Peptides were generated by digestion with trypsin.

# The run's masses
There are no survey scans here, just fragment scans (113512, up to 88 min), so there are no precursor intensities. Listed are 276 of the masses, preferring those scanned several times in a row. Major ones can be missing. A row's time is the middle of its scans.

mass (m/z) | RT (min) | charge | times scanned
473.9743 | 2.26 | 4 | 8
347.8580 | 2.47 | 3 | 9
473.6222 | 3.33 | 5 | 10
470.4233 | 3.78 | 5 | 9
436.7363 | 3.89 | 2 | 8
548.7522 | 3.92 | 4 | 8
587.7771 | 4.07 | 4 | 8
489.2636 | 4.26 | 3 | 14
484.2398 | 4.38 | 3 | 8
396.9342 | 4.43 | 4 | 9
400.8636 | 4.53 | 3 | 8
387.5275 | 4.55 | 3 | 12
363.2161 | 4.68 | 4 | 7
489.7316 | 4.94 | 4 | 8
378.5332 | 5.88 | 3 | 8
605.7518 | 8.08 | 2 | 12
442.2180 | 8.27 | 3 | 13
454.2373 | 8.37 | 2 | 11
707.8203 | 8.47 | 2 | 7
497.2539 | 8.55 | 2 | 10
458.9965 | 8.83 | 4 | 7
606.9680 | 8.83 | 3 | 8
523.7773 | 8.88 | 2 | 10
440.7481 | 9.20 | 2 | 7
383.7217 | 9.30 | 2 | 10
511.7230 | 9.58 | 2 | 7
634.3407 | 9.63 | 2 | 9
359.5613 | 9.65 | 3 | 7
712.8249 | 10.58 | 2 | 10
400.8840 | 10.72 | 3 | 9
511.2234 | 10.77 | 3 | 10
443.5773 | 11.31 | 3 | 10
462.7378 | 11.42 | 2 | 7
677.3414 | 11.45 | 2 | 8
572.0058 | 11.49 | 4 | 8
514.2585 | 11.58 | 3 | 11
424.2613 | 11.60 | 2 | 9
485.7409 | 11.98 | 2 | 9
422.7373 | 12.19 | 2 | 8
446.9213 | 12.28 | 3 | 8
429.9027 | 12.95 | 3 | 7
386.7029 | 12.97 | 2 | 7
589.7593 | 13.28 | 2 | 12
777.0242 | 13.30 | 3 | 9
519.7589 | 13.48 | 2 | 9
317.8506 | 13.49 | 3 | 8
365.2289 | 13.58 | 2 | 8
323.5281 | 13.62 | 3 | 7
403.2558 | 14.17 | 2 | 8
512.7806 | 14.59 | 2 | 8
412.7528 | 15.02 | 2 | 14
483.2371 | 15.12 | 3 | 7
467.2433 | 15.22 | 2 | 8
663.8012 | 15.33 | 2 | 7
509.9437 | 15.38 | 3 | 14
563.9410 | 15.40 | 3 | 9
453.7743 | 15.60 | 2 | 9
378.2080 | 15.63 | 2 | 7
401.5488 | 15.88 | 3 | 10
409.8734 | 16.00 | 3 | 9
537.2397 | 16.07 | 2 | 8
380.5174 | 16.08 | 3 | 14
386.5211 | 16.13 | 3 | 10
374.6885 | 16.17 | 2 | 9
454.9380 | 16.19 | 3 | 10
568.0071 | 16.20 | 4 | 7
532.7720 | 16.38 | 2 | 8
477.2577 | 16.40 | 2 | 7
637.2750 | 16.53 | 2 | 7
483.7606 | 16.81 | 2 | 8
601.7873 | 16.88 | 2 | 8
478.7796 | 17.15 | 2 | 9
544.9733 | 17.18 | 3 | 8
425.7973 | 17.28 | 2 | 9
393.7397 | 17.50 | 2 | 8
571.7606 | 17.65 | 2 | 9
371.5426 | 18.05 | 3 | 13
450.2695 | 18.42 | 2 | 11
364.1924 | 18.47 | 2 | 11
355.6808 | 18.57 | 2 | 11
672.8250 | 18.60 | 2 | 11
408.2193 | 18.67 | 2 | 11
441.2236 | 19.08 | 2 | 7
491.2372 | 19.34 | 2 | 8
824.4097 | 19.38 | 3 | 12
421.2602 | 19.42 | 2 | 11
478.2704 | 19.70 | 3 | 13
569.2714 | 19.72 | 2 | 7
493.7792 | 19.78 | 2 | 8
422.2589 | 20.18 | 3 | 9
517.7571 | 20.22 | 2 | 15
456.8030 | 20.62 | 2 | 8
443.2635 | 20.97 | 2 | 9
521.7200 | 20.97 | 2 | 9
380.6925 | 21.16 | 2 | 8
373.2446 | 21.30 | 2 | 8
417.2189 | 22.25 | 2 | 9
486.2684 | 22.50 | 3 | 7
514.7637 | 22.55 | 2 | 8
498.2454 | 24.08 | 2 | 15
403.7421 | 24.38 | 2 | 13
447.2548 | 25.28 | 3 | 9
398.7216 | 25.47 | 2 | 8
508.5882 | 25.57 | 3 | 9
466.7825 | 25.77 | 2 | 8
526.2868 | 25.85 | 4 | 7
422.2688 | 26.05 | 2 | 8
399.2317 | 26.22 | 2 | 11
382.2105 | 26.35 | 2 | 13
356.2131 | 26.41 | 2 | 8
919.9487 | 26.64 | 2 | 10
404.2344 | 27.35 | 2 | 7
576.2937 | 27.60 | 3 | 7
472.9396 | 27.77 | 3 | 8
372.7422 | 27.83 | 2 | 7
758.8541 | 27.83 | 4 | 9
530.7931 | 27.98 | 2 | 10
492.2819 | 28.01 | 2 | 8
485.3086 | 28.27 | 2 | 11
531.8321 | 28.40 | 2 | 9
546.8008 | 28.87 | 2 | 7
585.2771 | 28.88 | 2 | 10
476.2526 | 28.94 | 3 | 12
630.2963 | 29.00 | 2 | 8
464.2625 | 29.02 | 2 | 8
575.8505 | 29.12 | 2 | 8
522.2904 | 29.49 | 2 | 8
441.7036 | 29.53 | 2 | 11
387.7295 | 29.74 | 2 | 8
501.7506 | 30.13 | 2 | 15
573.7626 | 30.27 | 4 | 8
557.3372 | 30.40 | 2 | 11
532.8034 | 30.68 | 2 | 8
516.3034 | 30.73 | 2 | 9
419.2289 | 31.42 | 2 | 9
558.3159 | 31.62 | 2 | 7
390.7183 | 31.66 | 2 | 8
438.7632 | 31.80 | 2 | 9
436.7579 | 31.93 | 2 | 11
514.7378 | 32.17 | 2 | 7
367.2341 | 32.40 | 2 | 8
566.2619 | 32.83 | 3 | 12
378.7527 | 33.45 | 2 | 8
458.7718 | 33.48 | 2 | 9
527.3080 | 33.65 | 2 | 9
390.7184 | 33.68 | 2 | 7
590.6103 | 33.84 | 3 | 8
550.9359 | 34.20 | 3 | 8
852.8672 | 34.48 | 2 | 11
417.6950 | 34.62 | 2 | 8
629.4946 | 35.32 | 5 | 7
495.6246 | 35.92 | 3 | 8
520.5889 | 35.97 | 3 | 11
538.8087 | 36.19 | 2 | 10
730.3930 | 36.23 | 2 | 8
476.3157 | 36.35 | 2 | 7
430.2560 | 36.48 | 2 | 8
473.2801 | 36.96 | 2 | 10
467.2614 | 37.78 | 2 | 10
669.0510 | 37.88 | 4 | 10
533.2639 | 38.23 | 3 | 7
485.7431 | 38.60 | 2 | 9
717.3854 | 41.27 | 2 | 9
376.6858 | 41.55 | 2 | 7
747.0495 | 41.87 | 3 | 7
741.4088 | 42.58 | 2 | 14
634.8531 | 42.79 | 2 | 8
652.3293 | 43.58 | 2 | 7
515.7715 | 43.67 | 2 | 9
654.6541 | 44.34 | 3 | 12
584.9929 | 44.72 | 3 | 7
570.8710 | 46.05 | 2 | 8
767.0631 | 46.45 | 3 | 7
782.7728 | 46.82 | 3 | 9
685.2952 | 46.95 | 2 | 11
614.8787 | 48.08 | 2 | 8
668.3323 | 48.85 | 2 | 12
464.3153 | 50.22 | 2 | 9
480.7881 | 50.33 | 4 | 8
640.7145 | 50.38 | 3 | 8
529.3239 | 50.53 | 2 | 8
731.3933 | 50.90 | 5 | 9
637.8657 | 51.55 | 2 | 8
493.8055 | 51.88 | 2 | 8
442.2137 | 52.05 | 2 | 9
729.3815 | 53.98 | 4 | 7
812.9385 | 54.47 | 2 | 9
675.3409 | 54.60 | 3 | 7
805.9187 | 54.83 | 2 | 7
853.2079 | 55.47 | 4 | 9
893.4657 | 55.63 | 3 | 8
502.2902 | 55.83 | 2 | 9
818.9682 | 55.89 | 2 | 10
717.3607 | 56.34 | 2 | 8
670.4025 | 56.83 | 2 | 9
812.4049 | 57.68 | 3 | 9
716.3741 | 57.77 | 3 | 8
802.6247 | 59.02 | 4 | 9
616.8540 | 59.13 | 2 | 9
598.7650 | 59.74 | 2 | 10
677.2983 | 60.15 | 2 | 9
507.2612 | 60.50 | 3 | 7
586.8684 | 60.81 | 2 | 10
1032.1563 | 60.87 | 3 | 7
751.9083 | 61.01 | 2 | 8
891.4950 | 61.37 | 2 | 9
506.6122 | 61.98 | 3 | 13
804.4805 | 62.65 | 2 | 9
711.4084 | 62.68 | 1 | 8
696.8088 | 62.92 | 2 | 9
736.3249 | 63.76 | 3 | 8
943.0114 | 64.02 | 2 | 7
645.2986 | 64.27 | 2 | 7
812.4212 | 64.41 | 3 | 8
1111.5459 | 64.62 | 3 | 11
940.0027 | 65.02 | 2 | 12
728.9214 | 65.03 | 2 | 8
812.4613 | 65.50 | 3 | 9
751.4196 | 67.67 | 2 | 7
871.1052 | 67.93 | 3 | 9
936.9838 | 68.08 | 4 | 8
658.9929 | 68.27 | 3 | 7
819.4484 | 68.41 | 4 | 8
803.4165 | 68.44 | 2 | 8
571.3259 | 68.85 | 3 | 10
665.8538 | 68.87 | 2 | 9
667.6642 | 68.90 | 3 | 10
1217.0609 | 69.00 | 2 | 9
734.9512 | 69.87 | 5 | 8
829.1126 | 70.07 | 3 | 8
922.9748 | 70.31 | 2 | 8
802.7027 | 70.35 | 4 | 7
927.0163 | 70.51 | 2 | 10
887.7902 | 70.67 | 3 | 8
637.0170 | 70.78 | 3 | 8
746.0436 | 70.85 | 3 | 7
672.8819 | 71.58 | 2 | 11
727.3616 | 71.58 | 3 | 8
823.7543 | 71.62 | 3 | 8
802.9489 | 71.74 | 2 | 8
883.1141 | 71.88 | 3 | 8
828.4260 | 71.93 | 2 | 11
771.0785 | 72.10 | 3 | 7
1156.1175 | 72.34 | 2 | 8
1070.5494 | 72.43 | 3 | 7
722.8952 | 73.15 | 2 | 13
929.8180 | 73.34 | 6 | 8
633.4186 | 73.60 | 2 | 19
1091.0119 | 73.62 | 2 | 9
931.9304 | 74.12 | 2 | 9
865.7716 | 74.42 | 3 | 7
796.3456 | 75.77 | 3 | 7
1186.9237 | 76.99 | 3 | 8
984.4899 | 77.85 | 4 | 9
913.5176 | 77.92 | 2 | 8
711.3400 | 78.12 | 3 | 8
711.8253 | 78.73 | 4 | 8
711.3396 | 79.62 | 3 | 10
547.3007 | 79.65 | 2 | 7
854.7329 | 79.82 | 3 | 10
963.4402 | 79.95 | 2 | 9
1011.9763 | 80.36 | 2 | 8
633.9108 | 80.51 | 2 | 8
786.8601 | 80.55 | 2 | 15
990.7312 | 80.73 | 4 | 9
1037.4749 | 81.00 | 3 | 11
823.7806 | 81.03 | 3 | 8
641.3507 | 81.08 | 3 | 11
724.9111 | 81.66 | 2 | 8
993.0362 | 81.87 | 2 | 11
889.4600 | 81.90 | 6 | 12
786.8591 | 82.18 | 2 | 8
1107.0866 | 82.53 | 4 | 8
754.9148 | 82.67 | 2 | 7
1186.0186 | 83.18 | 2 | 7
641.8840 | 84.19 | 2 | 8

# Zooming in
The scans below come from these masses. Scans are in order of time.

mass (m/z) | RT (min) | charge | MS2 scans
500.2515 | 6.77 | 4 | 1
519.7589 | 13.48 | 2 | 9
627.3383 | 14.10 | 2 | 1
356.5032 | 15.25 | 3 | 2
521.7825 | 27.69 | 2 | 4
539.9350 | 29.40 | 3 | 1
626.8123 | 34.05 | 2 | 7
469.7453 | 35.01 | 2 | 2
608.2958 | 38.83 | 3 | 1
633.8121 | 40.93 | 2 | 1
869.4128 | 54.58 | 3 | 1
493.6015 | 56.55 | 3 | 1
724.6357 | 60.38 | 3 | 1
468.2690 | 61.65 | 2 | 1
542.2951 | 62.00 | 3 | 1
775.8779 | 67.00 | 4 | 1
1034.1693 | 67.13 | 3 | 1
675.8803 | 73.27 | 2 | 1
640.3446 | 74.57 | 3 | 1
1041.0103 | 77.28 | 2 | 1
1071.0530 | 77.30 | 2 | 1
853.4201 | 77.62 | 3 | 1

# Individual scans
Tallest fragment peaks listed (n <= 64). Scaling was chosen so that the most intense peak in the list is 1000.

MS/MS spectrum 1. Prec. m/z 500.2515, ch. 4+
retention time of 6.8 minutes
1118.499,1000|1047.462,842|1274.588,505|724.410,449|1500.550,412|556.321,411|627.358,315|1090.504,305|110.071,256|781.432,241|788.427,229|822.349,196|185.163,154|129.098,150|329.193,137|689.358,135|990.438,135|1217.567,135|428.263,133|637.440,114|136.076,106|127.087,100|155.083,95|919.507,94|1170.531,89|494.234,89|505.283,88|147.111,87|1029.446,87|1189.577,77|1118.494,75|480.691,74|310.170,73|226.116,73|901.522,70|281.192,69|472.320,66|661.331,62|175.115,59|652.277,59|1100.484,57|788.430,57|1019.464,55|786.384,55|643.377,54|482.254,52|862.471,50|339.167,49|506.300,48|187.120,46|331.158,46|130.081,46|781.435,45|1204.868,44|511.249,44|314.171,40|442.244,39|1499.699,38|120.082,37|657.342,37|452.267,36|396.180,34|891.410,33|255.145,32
What each peak is: 329.193 y3 +GPR, 428.263 y4 +V, 556.321 y6 +GA, 627.358 y7 +A, 724.410 y8 +P, 781.432 y9 +G, 652.277 b6, 1118.499 b12, 1217.567 b13 +V, 1274.588 b14 +G, 1499.699 b17 +PAG, 255.145 y2-NH3, 1100.484 b12-H2O, 1090.504 a12, 1189.577 a13, 127.087 internal PG-CO, 155.083 internal PG, 110.071 imm(H)
Candidate: HGN(deam)RGEPGPAGSVGPAGAVGPR - 0.80

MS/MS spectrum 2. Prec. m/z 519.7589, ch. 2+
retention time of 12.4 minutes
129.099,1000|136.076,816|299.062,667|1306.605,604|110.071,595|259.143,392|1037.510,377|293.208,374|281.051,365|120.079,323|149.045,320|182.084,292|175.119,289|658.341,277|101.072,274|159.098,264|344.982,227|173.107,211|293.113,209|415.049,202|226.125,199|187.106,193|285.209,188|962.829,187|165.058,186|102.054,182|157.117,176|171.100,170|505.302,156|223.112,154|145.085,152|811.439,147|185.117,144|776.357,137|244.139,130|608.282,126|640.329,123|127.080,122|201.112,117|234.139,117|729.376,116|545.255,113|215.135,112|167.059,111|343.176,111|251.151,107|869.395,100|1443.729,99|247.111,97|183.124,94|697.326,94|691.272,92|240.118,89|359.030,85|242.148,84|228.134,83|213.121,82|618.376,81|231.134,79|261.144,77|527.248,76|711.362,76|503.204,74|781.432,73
What each peak is: 182.084 y1 +Y, 545.255 b5, 658.341 b6 +L, 729.376 b7 +A, 293.113 y2-NH3, 527.248 b5-H2O, 640.329 b6-H2O, 711.362 b7-H2O, 101.072 imm(Q), 102.054 imm(E), 136.076 imm(Y)
Candidate: DKAETLAQY - 0.80

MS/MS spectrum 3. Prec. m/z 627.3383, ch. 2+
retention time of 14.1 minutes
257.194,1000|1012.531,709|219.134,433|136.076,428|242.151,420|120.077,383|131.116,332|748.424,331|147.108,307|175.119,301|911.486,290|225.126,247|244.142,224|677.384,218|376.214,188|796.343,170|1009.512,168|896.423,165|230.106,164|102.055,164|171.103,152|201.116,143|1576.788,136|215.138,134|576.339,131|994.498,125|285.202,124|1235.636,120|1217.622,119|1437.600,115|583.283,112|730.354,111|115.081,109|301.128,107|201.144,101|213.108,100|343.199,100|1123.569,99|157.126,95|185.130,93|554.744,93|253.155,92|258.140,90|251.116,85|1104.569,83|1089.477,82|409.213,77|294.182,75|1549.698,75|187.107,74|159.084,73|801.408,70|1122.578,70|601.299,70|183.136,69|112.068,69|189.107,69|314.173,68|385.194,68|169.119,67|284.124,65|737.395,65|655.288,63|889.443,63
What each peak is: 576.339 y5, 677.384 y6 +T, 748.424 y7 +A, 911.486 y8 +Y, 1012.531 y9 +T, 242.151 b2 +LQ, 343.199 b3 +T, 1122.578 y10-H2O, 1123.569 y10-NH3, 225.126 b2-NH3, 136.076 imm(Y)
Candidate: LQTYATSLTQK - 0.99

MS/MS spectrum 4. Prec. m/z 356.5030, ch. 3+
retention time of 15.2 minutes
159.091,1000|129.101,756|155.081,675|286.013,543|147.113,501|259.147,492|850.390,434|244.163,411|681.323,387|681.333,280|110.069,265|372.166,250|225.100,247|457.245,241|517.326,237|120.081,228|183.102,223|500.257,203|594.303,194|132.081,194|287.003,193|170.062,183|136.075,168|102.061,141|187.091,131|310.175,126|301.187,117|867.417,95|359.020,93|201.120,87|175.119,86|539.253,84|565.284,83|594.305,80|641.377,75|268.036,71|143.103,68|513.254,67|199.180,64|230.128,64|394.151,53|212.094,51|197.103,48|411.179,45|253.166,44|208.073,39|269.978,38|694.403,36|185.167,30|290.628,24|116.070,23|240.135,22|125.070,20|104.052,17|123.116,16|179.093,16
What each peak is: 147.113 y1 +K, 310.175 y2 +Y, 457.245 y3 +F, 594.303 y4 +H, 681.333 y5 +S, 867.417 y6 +W, 129.101 y1-H2O, 850.390 y6-NH3, 372.166 internal SHF, 411.179 internal WSH, 110.069 imm(H), 120.081 imm(F), 136.075 imm(Y), 159.091 imm(W)
Candidate: EAWSHFYK - 0.99

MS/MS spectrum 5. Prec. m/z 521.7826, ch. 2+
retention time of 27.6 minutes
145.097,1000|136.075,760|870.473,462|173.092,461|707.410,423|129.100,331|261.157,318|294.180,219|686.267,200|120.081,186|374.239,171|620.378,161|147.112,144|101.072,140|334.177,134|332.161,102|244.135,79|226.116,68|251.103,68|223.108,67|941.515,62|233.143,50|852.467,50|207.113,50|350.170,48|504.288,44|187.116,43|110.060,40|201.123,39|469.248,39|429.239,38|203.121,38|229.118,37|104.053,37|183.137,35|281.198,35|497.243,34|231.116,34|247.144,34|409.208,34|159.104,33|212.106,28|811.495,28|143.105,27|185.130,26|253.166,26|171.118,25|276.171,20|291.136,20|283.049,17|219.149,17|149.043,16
What each peak is: 147.112 y1 +K, 261.157 y2 +N, 374.239 y3 +L, 620.378 y5 +VF, 707.410 y6 +S, 870.473 y7 +Y, 941.515 y8 +A, 173.092 b2 +TA, 504.288 y4-NH3, 852.467 y7-H2O, 145.097 a2, 219.149 internal VF-CO, 223.108 internal YS-CO, 247.144 internal VF, 251.103 internal YS, 332.161 internal YSV-H2O, 334.177 internal SVF, 350.170 internal YSV, 497.243 internal YSVF, 120.081 imm(F), 136.075 imm(Y)
Candidate: TAYSVFLNK - 0.99

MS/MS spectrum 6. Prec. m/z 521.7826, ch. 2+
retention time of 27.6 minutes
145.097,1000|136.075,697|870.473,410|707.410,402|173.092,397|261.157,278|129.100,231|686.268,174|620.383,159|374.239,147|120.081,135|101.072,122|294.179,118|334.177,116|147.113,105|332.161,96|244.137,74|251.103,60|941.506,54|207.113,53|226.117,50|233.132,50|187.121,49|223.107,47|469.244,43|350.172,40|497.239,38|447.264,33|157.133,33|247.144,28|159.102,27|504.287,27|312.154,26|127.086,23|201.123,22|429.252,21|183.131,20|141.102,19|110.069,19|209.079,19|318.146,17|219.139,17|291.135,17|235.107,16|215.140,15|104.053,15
The same precursor as scan 5 and at about the same time. Recurring here: that scan's b2, y1, y2, y3, y5, y6, y7 and y8.
What each peak is: 147.113 y1 +K, 261.157 y2 +N, 374.239 y3 +L, 620.383 y5 +VF, 707.410 y6 +S, 870.473 y7 +Y, 941.506 y8 +A, 173.092 b2 +TA, 504.287 y4-NH3, 318.146 b3-H2O, 145.097 a2, 207.113 internal AY-CO, 223.107 internal YS-CO, 235.107 internal AY, 247.144 internal VF, 251.103 internal YS, 332.161 internal YSV-H2O, 334.177 internal SVF, 350.172 internal YSV, 447.264 internal SVFL, 497.239 internal YSVF, 120.081 imm(F), 136.075 imm(Y)
Candidate: TAYSVFLNK - 0.99

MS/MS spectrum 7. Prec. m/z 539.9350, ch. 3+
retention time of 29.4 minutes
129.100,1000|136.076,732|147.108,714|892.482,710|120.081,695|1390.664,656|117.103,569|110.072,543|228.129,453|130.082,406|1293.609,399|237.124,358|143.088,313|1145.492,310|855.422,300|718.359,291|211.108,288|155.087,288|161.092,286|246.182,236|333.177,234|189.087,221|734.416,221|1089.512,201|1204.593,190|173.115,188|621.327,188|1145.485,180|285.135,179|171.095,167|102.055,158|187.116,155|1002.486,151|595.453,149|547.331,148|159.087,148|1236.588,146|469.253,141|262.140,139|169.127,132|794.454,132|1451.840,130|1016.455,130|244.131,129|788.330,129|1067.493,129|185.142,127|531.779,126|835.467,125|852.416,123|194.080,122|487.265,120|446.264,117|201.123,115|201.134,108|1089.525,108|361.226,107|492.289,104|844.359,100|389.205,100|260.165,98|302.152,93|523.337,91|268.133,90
What each peak is: 246.182 y2 +VK, 718.359 y6, 855.422 y7 +H, 1002.486 y8 +F, 1089.525 y9 +S, 1236.588 y10 +F, 1293.609 y11 +G, 1390.664 y12 +P, 211.108 b2-NH3, 302.152 internal PGF, 102.055 imm(E), 110.072 imm(H), 120.081 imm(F)
Candidate: VQPGFSFHDVEEVK - 0.99
Likely also present: STGTLEMTLK [z=2] - 189.087 b2, 492.289 y4, 621.327 y5, 734.416 y6, 892.482 y8

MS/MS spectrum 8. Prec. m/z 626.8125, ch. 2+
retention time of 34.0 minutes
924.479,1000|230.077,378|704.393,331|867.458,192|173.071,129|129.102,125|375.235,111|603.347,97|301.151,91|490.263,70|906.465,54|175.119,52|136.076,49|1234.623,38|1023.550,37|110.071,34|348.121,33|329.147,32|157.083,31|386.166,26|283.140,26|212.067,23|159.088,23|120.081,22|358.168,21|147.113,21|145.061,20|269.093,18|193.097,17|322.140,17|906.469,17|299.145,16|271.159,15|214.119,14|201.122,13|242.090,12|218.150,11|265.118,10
What each peak is: 175.119 y1 +R, 375.235 y3 +SL, 490.263 y4 +D, 603.347 y5 +I, 704.393 y6 +T, 867.458 y7 +Y, 924.479 y8 +G, 1023.550 y9 +V, 230.077 b3 +DGG, 329.147 b4 +V, 386.166 b5 +G, 906.469 y8-H2O, 212.067 b3-H2O, 145.061 a2, 301.151 a4, 201.122 internal SL, 214.119 internal GGV, 265.118 internal YT, 322.140 internal GYT, 136.076 imm(Y)
Candidate: DGGVGYTIDSLR - 0.99

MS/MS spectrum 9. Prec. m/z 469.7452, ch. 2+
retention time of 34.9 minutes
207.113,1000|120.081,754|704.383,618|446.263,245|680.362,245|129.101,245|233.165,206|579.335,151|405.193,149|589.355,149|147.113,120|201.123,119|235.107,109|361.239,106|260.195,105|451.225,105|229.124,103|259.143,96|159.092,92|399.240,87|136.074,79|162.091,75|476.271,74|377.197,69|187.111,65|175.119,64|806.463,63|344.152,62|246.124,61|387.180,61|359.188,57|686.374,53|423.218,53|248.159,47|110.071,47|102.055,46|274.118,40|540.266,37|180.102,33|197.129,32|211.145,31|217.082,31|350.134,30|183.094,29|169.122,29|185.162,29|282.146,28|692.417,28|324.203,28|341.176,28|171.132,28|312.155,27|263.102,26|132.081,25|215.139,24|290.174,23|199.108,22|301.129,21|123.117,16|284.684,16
What each peak is: 147.113 y1 +K, 260.195 y2 +L, 361.239 y3 +T, 476.271 y4 +D, 589.355 y5 +L, 704.383 y6 +D, 235.107 b2 +SF, 350.134 b3 +D, 129.101 y1-H2O, 686.374 y6-H2O, 207.113 a2, 197.129 internal TL-H2O, 215.139 internal TL, 217.082 internal DT, 263.102 internal FD, 120.081 imm(F)
Candidate: SFDLDTLK - 0.99

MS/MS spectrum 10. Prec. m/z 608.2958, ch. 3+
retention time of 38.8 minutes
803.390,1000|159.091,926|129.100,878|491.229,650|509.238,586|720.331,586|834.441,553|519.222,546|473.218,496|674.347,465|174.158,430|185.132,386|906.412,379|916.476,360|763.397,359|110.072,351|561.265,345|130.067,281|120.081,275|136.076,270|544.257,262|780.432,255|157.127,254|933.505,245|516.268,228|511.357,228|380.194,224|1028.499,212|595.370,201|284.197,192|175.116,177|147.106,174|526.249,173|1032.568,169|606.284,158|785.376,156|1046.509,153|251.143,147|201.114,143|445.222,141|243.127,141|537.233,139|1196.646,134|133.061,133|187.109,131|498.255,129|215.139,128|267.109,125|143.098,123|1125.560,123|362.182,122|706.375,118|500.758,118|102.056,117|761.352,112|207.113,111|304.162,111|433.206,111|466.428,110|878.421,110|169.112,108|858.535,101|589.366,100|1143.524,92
What each peak is: 175.116 y1 +R, 304.162 y2 +E, 433.206 y3 +E, 561.265 y4 +Q, 674.347 y5 +I, 803.390 y6 +E, 916.476 y7 +L, 267.109 b2 +HE, 380.194 b3 +L, 606.284 b5 +PE, 720.331 b6 +N, 906.412 b7 +W, 785.376 y6-H2O, 362.182 b3-H2O, 878.421 a7, 102.056 imm(E), 110.072 imm(H), 159.091 imm(W)
Candidate: HELPENWLEIQEER picked at isotope +1 - 0.99

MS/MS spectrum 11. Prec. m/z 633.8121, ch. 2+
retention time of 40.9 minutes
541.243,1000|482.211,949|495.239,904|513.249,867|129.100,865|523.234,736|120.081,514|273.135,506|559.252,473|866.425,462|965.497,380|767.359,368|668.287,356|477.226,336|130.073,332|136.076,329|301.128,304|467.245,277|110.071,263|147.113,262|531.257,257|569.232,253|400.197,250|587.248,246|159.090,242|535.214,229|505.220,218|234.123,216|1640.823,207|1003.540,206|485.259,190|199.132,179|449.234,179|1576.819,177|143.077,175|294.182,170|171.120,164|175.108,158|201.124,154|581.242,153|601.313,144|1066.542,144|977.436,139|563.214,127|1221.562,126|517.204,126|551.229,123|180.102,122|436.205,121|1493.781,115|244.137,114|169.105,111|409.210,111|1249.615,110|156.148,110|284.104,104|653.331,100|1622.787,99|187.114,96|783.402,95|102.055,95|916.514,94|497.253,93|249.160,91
What each peak is: 147.113 y1 +K, 294.182 y2 +F, 409.210 y3 +D, 668.287 y6 +GSD, 767.359 y7 +V, 866.425 y8 +V, 965.497 y9 +V, 301.128 b2 +NW, 400.197 b3 +V, 284.104 b2-NH3, 273.135 a2, 120.081 imm(F), 159.090 imm(W)
Candidate: NWVVVGSDDFK picked at isotope +1 - 0.99

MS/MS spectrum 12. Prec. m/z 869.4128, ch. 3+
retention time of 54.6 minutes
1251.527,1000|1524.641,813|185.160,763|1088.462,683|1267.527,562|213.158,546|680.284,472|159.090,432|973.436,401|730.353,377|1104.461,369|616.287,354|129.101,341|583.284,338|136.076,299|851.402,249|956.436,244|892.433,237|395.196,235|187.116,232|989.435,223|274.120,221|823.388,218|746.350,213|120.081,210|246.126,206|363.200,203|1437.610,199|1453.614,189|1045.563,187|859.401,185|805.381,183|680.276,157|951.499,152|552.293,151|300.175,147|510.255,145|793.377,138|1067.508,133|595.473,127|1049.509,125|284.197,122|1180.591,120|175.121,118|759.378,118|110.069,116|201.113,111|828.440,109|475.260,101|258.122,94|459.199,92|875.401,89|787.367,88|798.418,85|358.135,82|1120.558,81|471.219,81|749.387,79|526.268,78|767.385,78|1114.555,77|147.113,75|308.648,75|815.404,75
What each peak is: 175.121 y1 +R, 680.284 y6, 793.377 y7 +I, 956.436 y8 +Y, 1067.508 b10, 1180.591 b11 +L, 1049.509 b10-H2O, 136.076 imm(Y)
Candidate: TLGYLM(ox)DGTVLNQDIYIPM(diox)GGMR - 0.25; else TLGYLM(ox)DGTVLNQDIYIPMGGM(diox)R - 0.15
Same sequence; the site is what is uncertain.

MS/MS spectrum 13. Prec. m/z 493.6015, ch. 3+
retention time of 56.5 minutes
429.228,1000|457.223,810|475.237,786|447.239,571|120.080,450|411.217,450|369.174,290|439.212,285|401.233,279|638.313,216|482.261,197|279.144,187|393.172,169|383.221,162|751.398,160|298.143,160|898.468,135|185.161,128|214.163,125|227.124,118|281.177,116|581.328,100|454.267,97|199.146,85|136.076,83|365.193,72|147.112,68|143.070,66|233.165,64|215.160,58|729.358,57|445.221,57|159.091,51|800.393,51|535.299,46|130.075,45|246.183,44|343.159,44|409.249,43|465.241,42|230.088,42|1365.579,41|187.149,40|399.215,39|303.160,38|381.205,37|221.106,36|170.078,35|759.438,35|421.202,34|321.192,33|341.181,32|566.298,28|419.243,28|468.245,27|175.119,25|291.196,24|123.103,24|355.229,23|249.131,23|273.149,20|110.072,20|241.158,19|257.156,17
What each peak is: 147.112 y1 +K, 246.183 y2 +V, 409.249 y3 +Y, 638.313 y5 +ND, 751.398 y6 +I, 898.468 y7 +F, 298.143 b3 +PEA, 369.174 b4 +A, 482.261 b5 +I, 581.328 b6 +V, 341.181 a4, 454.267 a5, 343.159 internal IND, 120.080 imm(F), 136.076 imm(Y)
Candidate: PEAAIVFINDYVK - 0.99

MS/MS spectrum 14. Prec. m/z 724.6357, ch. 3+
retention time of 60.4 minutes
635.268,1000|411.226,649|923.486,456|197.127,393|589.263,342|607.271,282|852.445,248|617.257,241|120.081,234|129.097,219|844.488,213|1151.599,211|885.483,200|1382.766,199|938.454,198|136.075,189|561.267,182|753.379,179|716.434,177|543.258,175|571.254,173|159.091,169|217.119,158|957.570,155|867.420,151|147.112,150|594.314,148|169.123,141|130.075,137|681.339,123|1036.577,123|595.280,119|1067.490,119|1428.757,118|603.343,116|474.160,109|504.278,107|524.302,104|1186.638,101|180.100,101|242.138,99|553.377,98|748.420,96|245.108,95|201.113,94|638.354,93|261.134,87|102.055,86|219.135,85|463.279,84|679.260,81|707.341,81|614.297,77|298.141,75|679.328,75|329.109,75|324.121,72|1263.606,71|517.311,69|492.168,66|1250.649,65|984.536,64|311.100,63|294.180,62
Against scan 4, this peptide measures about 1104.40 Da heavier. Shared peaks include that scan's y1, y4, y5 and y6.
What each peak is: 147.112 y1 +K, 594.314 y4 +HFY, 681.339 y5 +S, 867.420 y6 +W, 938.454 y7 +A, 1067.490 y8 +E, 324.121 b3-H2O, 102.055 a1, 120.081 imm(F), 136.075 imm(Y), 159.091 imm(W)
Candidate: EDPFAEDDWEAWSHFYK - 0.90

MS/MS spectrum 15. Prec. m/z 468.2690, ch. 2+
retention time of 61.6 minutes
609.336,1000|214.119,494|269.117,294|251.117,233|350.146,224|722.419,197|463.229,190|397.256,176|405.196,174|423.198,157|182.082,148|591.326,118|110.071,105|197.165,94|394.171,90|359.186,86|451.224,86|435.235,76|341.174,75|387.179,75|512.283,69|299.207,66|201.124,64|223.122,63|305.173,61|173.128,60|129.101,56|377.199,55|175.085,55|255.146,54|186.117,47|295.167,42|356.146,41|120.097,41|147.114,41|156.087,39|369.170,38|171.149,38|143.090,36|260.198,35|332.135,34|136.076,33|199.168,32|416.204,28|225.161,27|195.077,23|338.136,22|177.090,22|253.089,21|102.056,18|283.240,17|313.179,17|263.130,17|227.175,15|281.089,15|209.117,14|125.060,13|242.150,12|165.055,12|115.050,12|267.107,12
What each peak is: 147.114 y1 +K, 260.198 y2 +L, 397.256 y3 +H, 512.283 y4 +D, 609.336 y5 +P, 305.173 y5²⁺, 722.419 y6 +I, 115.050 b2 +GG, 214.119 b3 +V, 129.101 y1-H2O, 591.326 y5-H2O, 350.146 internal PDH, 463.229 internal IPDH, 110.071 imm(H)
Candidate: GGVIPDHLK - 0.99

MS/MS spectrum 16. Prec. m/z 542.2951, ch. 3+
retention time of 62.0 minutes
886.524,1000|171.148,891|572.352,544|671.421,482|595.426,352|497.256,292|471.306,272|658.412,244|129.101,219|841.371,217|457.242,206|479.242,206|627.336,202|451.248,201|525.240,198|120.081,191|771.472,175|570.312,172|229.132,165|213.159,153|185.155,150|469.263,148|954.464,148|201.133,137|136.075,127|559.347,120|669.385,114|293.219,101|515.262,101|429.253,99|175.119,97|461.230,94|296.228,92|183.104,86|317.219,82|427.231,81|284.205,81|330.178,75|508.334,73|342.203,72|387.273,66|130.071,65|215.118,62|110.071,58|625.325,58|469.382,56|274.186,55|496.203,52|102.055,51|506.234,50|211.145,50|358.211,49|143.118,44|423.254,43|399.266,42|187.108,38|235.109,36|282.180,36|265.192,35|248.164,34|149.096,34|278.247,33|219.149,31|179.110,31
What each peak is: 175.119 y1 +R, 274.186 y2 +V, 387.273 y3 +L, 572.352 y5 +NA, 671.421 y6 +V, 841.371 b7, 954.464 b8 +I, 120.081 imm(F), 136.075 imm(Y)
Candidate: TDKFYDAIVNALVR - 0.85

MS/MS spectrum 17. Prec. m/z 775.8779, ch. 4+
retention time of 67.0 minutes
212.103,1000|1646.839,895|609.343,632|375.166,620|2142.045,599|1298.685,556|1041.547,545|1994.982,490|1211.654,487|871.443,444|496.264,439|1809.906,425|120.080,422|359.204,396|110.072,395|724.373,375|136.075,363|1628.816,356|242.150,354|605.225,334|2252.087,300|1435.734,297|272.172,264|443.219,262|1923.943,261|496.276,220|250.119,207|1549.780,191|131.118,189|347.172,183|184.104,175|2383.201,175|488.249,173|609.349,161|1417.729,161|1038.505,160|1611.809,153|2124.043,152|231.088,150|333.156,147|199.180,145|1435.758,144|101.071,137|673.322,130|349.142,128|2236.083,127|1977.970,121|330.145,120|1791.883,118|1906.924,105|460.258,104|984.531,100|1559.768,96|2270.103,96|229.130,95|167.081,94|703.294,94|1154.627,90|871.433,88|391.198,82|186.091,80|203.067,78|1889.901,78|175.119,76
What each peak is: 175.119 y1 +R, 272.172 y2 +P, 359.204 y3 +S, 496.264 y4 +H, 609.349 y5 +I, 724.373 y6 +D, 871.443 y7 +F, 984.531 y8 +L, 1041.547 y9 +G, 1154.627 y10 +L, 1211.654 y11 +G, 1298.685 y12 +S, 1435.734 y13 +H, 1549.780 y14 +N, 1646.839 y15 +P, 1809.906 y16 +Y, 1923.943 y17 +N, 1994.982 y18 +A, 2142.045 y19 +F, 2270.103 y20 +Q, 2383.201 y21 +L, 605.225 b5, 1417.729 y13-H2O, 1628.816 y15-H2O, 1791.883 y16-H2O, 1906.924 y17-NH3, 1977.970 y18-NH3, 2124.043 y19-H2O, 2252.087 y20-H2O, 203.067 a2, 212.103 internal PN, 242.150 internal LQ, 333.156 internal FAN, 347.172 internal QFA, 375.166 internal PNY, 391.198 internal NYI, 460.258 internal LQFA, 488.249 internal PNYI, 101.071 imm(Q), 110.072 imm(H), 120.080 imm(F), 136.075 imm(Y)
Candidate: DDPNYILQFANYPNHSGLGLFDIHSPR - 0.99

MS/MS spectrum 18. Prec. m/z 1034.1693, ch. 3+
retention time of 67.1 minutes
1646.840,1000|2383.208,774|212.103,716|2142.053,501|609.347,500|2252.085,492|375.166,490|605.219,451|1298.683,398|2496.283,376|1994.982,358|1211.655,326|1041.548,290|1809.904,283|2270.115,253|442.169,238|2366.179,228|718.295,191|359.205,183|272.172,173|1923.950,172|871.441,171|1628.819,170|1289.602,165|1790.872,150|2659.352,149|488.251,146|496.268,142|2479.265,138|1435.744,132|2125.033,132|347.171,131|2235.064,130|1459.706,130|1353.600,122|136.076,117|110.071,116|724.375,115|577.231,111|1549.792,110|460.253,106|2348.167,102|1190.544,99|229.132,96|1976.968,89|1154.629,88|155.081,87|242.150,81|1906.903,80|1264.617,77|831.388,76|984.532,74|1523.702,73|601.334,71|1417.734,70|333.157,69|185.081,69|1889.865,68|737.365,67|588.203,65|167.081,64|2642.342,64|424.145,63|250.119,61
Same neutral mass as scan 17, at another charge and at about the same time. Recurring here: that scan's y14, y15, y16, y17, y18, y19, y20 and y21.
What each peak is: 272.172 y2 +PR, 359.205 y3 +S, 496.268 y4 +H, 609.347 y5 +I, 724.375 y6 +D, 871.441 y7 +F, 984.532 y8 +L, 1041.548 y9 +G, 1154.629 y10 +L, 1211.655 y11 +G, 1298.683 y12 +S, 1435.744 y13 +H, 1549.792 y14 +N, 1646.840 y15 +P, 1809.904 y16 +Y, 1923.950 y17 +N, 1994.982 y18 +A, 2142.053 y19 +F, 2270.115 y20 +Q, 2383.208 y21 +L, 2496.283 y22 +I, 2659.352 y23 +Y, 605.219 b5, 831.388 b7 +IL, 1889.865 b16, 1417.734 y13-H2O, 1628.819 y15-H2O, 1976.968 y18-H2O, 2125.033 y19-NH3, 2252.085 y20-H2O, 2366.179 y21-NH3, 2479.265 y22-NH3, 2642.342 y23-NH3, 424.145 b4-H2O, 212.103 internal PN, 242.150 internal LQ, 333.157 internal FAN, 347.171 internal QFA, 375.166 internal PNY, 460.253 internal LQFA, 488.251 internal PNYI, 601.334 internal PNYIL, 110.071 imm(H), 136.076 imm(Y)
Candidate: DDPNYILQFANYPNHSGLGLFDIHSPR - 0.99

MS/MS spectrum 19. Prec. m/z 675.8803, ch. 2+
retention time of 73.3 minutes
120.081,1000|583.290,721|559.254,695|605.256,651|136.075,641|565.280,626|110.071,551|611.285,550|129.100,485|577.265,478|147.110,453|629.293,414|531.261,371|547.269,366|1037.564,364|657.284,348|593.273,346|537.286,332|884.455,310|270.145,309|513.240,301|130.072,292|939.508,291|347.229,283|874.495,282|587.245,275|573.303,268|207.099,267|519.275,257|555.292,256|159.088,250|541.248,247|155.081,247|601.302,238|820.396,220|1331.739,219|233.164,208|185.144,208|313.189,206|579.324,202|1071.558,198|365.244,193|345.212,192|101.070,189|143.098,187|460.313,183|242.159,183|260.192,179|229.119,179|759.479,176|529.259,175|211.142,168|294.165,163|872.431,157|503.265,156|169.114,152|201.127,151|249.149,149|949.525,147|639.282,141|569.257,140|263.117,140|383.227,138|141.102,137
What each peak is: 260.192 y2 +LK, 347.229 y3 +S, 460.313 y4 +I, 759.479 y6 +WL, 874.495 y7 +D, 1037.564 y8 +Y, 313.189 b3 +QAI, 872.431 b7-H2O, 101.070 a1, 136.075 imm(Y)
Candidate: QAIYDWLISLK picked at isotope +1 - 0.85

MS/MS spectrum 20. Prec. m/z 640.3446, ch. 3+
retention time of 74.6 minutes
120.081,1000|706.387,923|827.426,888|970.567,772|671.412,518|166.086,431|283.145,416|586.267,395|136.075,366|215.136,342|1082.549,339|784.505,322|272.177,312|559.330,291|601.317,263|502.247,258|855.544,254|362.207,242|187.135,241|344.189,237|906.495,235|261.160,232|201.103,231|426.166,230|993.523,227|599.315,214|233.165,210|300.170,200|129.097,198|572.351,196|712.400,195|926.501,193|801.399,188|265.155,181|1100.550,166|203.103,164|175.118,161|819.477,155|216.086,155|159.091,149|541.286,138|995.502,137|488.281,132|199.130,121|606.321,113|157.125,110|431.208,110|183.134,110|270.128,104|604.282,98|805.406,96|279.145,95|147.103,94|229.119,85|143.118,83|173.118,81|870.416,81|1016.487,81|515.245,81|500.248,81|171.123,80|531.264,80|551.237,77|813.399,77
What each peak is: 175.118 y1 +R, 488.281 y4 +EAI, 559.330 y5 +A, 706.387 y6 +F, 819.477 y7 +I, 906.495 y8 +S, 993.523 y9 +S, 500.248 b4, 599.315 b5 +V, 712.400 b6 +L, 827.426 b7 +D, 926.501 b8 +V, 1100.550 b10 +SS, 995.502 b9-H2O, 1082.549 b10-H2O, 120.081 imm(F)
Candidate: DRVEVLDVSSIFAEAIR - 0.99
Likely also present: FYDAIVNALVR [z=2] - 426.166 b3, 572.351 y5, 784.505 y7, 855.544 y8, 970.567 y9

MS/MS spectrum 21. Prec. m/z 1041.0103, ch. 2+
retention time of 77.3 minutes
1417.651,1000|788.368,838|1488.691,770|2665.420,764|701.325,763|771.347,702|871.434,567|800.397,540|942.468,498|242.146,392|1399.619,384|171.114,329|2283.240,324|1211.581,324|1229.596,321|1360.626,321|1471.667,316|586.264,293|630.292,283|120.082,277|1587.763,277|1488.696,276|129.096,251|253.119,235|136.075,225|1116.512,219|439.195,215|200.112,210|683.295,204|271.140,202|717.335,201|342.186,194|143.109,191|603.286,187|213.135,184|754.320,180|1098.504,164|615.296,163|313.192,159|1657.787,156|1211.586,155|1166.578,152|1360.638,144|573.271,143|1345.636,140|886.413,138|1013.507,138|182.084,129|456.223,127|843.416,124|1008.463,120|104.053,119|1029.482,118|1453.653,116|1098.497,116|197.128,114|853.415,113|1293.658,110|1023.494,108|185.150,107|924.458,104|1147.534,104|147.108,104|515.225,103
What each peak is: 182.084 y1 +Y, 253.119 y2 +A, 1293.658 y14, 271.140 b4, 456.223 b6 +AN, 603.286 b7 +F, 717.335 b8 +N, 788.368 b9 +A, 1029.482 b12 +PGS, 1116.512 b13 +S, 1229.596 b14 +L, 1360.626 b15 +M, 1417.651 b16 +G, 1488.691 b17 +A, 1587.763 b18 +V, 439.195 b6-NH3, 586.264 b7-NH3, 771.347 b9-NH3, 1098.497 b13-H2O, 1211.581 b14-H2O, 1399.619 b16-H2O, 1471.667 b17-NH3, 171.114 internal AV, 573.271 internal PGSSLM, 104.053 imm(M), 120.082 imm(F), 136.075 imm(Y)
Candidate: GAAAANFNAPGSSLMGAVAAVAY - 0.99

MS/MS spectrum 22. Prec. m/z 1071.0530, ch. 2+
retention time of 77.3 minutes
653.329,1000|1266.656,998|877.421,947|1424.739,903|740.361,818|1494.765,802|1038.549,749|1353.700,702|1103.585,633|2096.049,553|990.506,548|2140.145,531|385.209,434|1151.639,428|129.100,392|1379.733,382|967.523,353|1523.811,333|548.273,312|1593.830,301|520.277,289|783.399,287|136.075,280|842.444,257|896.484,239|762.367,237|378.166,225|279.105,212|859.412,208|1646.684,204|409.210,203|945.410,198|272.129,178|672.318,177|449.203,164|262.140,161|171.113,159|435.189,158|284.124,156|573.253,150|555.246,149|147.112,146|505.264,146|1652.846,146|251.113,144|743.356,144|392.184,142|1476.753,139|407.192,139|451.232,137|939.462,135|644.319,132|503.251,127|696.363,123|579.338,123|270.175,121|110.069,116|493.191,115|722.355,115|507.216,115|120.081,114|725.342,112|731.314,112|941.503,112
What each peak is: 147.112 y1 +K, 262.140 y2 +D, 409.210 y3 +F, 653.329 y5 +PF, 740.361 y6 +S, 877.421 y7 +H, 990.506 y8 +I, 1103.585 y9 +L, 1266.656 y10 +Y, 1379.733 y11 +L, 1494.765 y12 +D, 1593.830 y13 +V, 171.113 b2 +LG, 385.209 b4 +VD, 548.273 b5 +Y, 762.367 b7 +VD, 392.184 y3-NH3, 722.355 y6-H2O, 859.412 y7-H2O, 1476.753 y12-H2O, 520.277 a5, 378.166 internal VDY, 435.189 internal GVDY, 493.191 internal DYVD, 505.264 internal DLYL, 110.069 imm(H), 120.081 imm(F), 136.075 imm(Y)
Candidate: LGVDYVDLYLIHSPFFDK - 0.99

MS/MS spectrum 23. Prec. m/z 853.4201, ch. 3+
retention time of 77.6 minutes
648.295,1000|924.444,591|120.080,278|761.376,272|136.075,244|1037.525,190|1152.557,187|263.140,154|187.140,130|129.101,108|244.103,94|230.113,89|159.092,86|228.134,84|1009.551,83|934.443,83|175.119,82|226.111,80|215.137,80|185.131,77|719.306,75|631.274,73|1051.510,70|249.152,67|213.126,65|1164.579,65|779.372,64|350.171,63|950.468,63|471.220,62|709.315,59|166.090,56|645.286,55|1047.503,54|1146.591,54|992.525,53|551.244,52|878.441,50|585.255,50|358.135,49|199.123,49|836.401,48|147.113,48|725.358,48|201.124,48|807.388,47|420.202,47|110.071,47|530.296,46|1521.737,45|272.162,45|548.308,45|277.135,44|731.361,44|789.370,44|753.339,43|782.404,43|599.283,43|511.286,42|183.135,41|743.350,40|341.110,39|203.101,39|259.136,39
What each peak is: 175.119 y1 +R, 420.202 y4 +GGM, 551.244 y5 +M, 648.295 y6 +P, 761.376 y7 +I, 924.444 y8 +Y, 1037.525 y9 +I, 1152.557 y10 +D, 215.137 b2 +TL, 272.162 b3 +G, 548.308 b5 +YL, 1051.510 b10, 1164.579 b11 +L, 1521.737 b14 +NQD, 631.274 y6-NH3, 530.296 b5-H2O, 934.443 b9-H2O, 1146.591 b11-H2O, 201.124 internal TV, 228.134 internal LN, 358.135 internal NQD, 471.220 internal LNQD, 136.075 imm(Y)
Candidate: TLGYLMDGTVLNQDIYIPMGGMR - 0.99

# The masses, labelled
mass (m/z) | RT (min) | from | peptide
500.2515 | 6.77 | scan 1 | HGN(deam)RGEPGPAGSVGPAGAVGPR (uncertain)
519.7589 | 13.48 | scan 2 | DKAETLAQY (uncertain)
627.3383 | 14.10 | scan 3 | LQTYATSLTQK
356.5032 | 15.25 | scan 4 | EAWSHFYK
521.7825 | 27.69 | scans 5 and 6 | TAYSVFLNK
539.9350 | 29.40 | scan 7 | VQPGFSFHDVEEVK
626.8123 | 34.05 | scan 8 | DGGVGYTIDSLR
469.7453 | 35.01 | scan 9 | SFDLDTLK
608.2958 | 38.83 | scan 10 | HELPENWLEIQEER picked at isotope +1
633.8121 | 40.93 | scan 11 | NWVVVGSDDFK picked at isotope +1
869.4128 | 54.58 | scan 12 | TLGYLM(ox)DGTVLNQDIYIPM(diox)GGMR (only a guess)
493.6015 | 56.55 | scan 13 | PEAAIVFINDYVK
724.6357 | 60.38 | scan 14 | EDPFAEDDWEAWSHFYK
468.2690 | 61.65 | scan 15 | GGVIPDHLK
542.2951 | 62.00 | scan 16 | TDKFYDAIVNALVR
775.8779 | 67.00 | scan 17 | DDPNYILQFANYPNHSGLGLFDIHSPR
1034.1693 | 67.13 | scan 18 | DDPNYILQFANYPNHSGLGLFDIHSPR
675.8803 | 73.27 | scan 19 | QAIYDWLISLK picked at isotope +1
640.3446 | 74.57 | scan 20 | DRVEVLDVSSIFAEAIR
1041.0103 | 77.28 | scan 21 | GAAAANFNAPGSSLMGAVAAVAY
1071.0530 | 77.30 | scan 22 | LGVDYVDLYLIHSPFFDK
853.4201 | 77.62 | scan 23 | TLGYLMDGTVLNQDIYIPMGGMR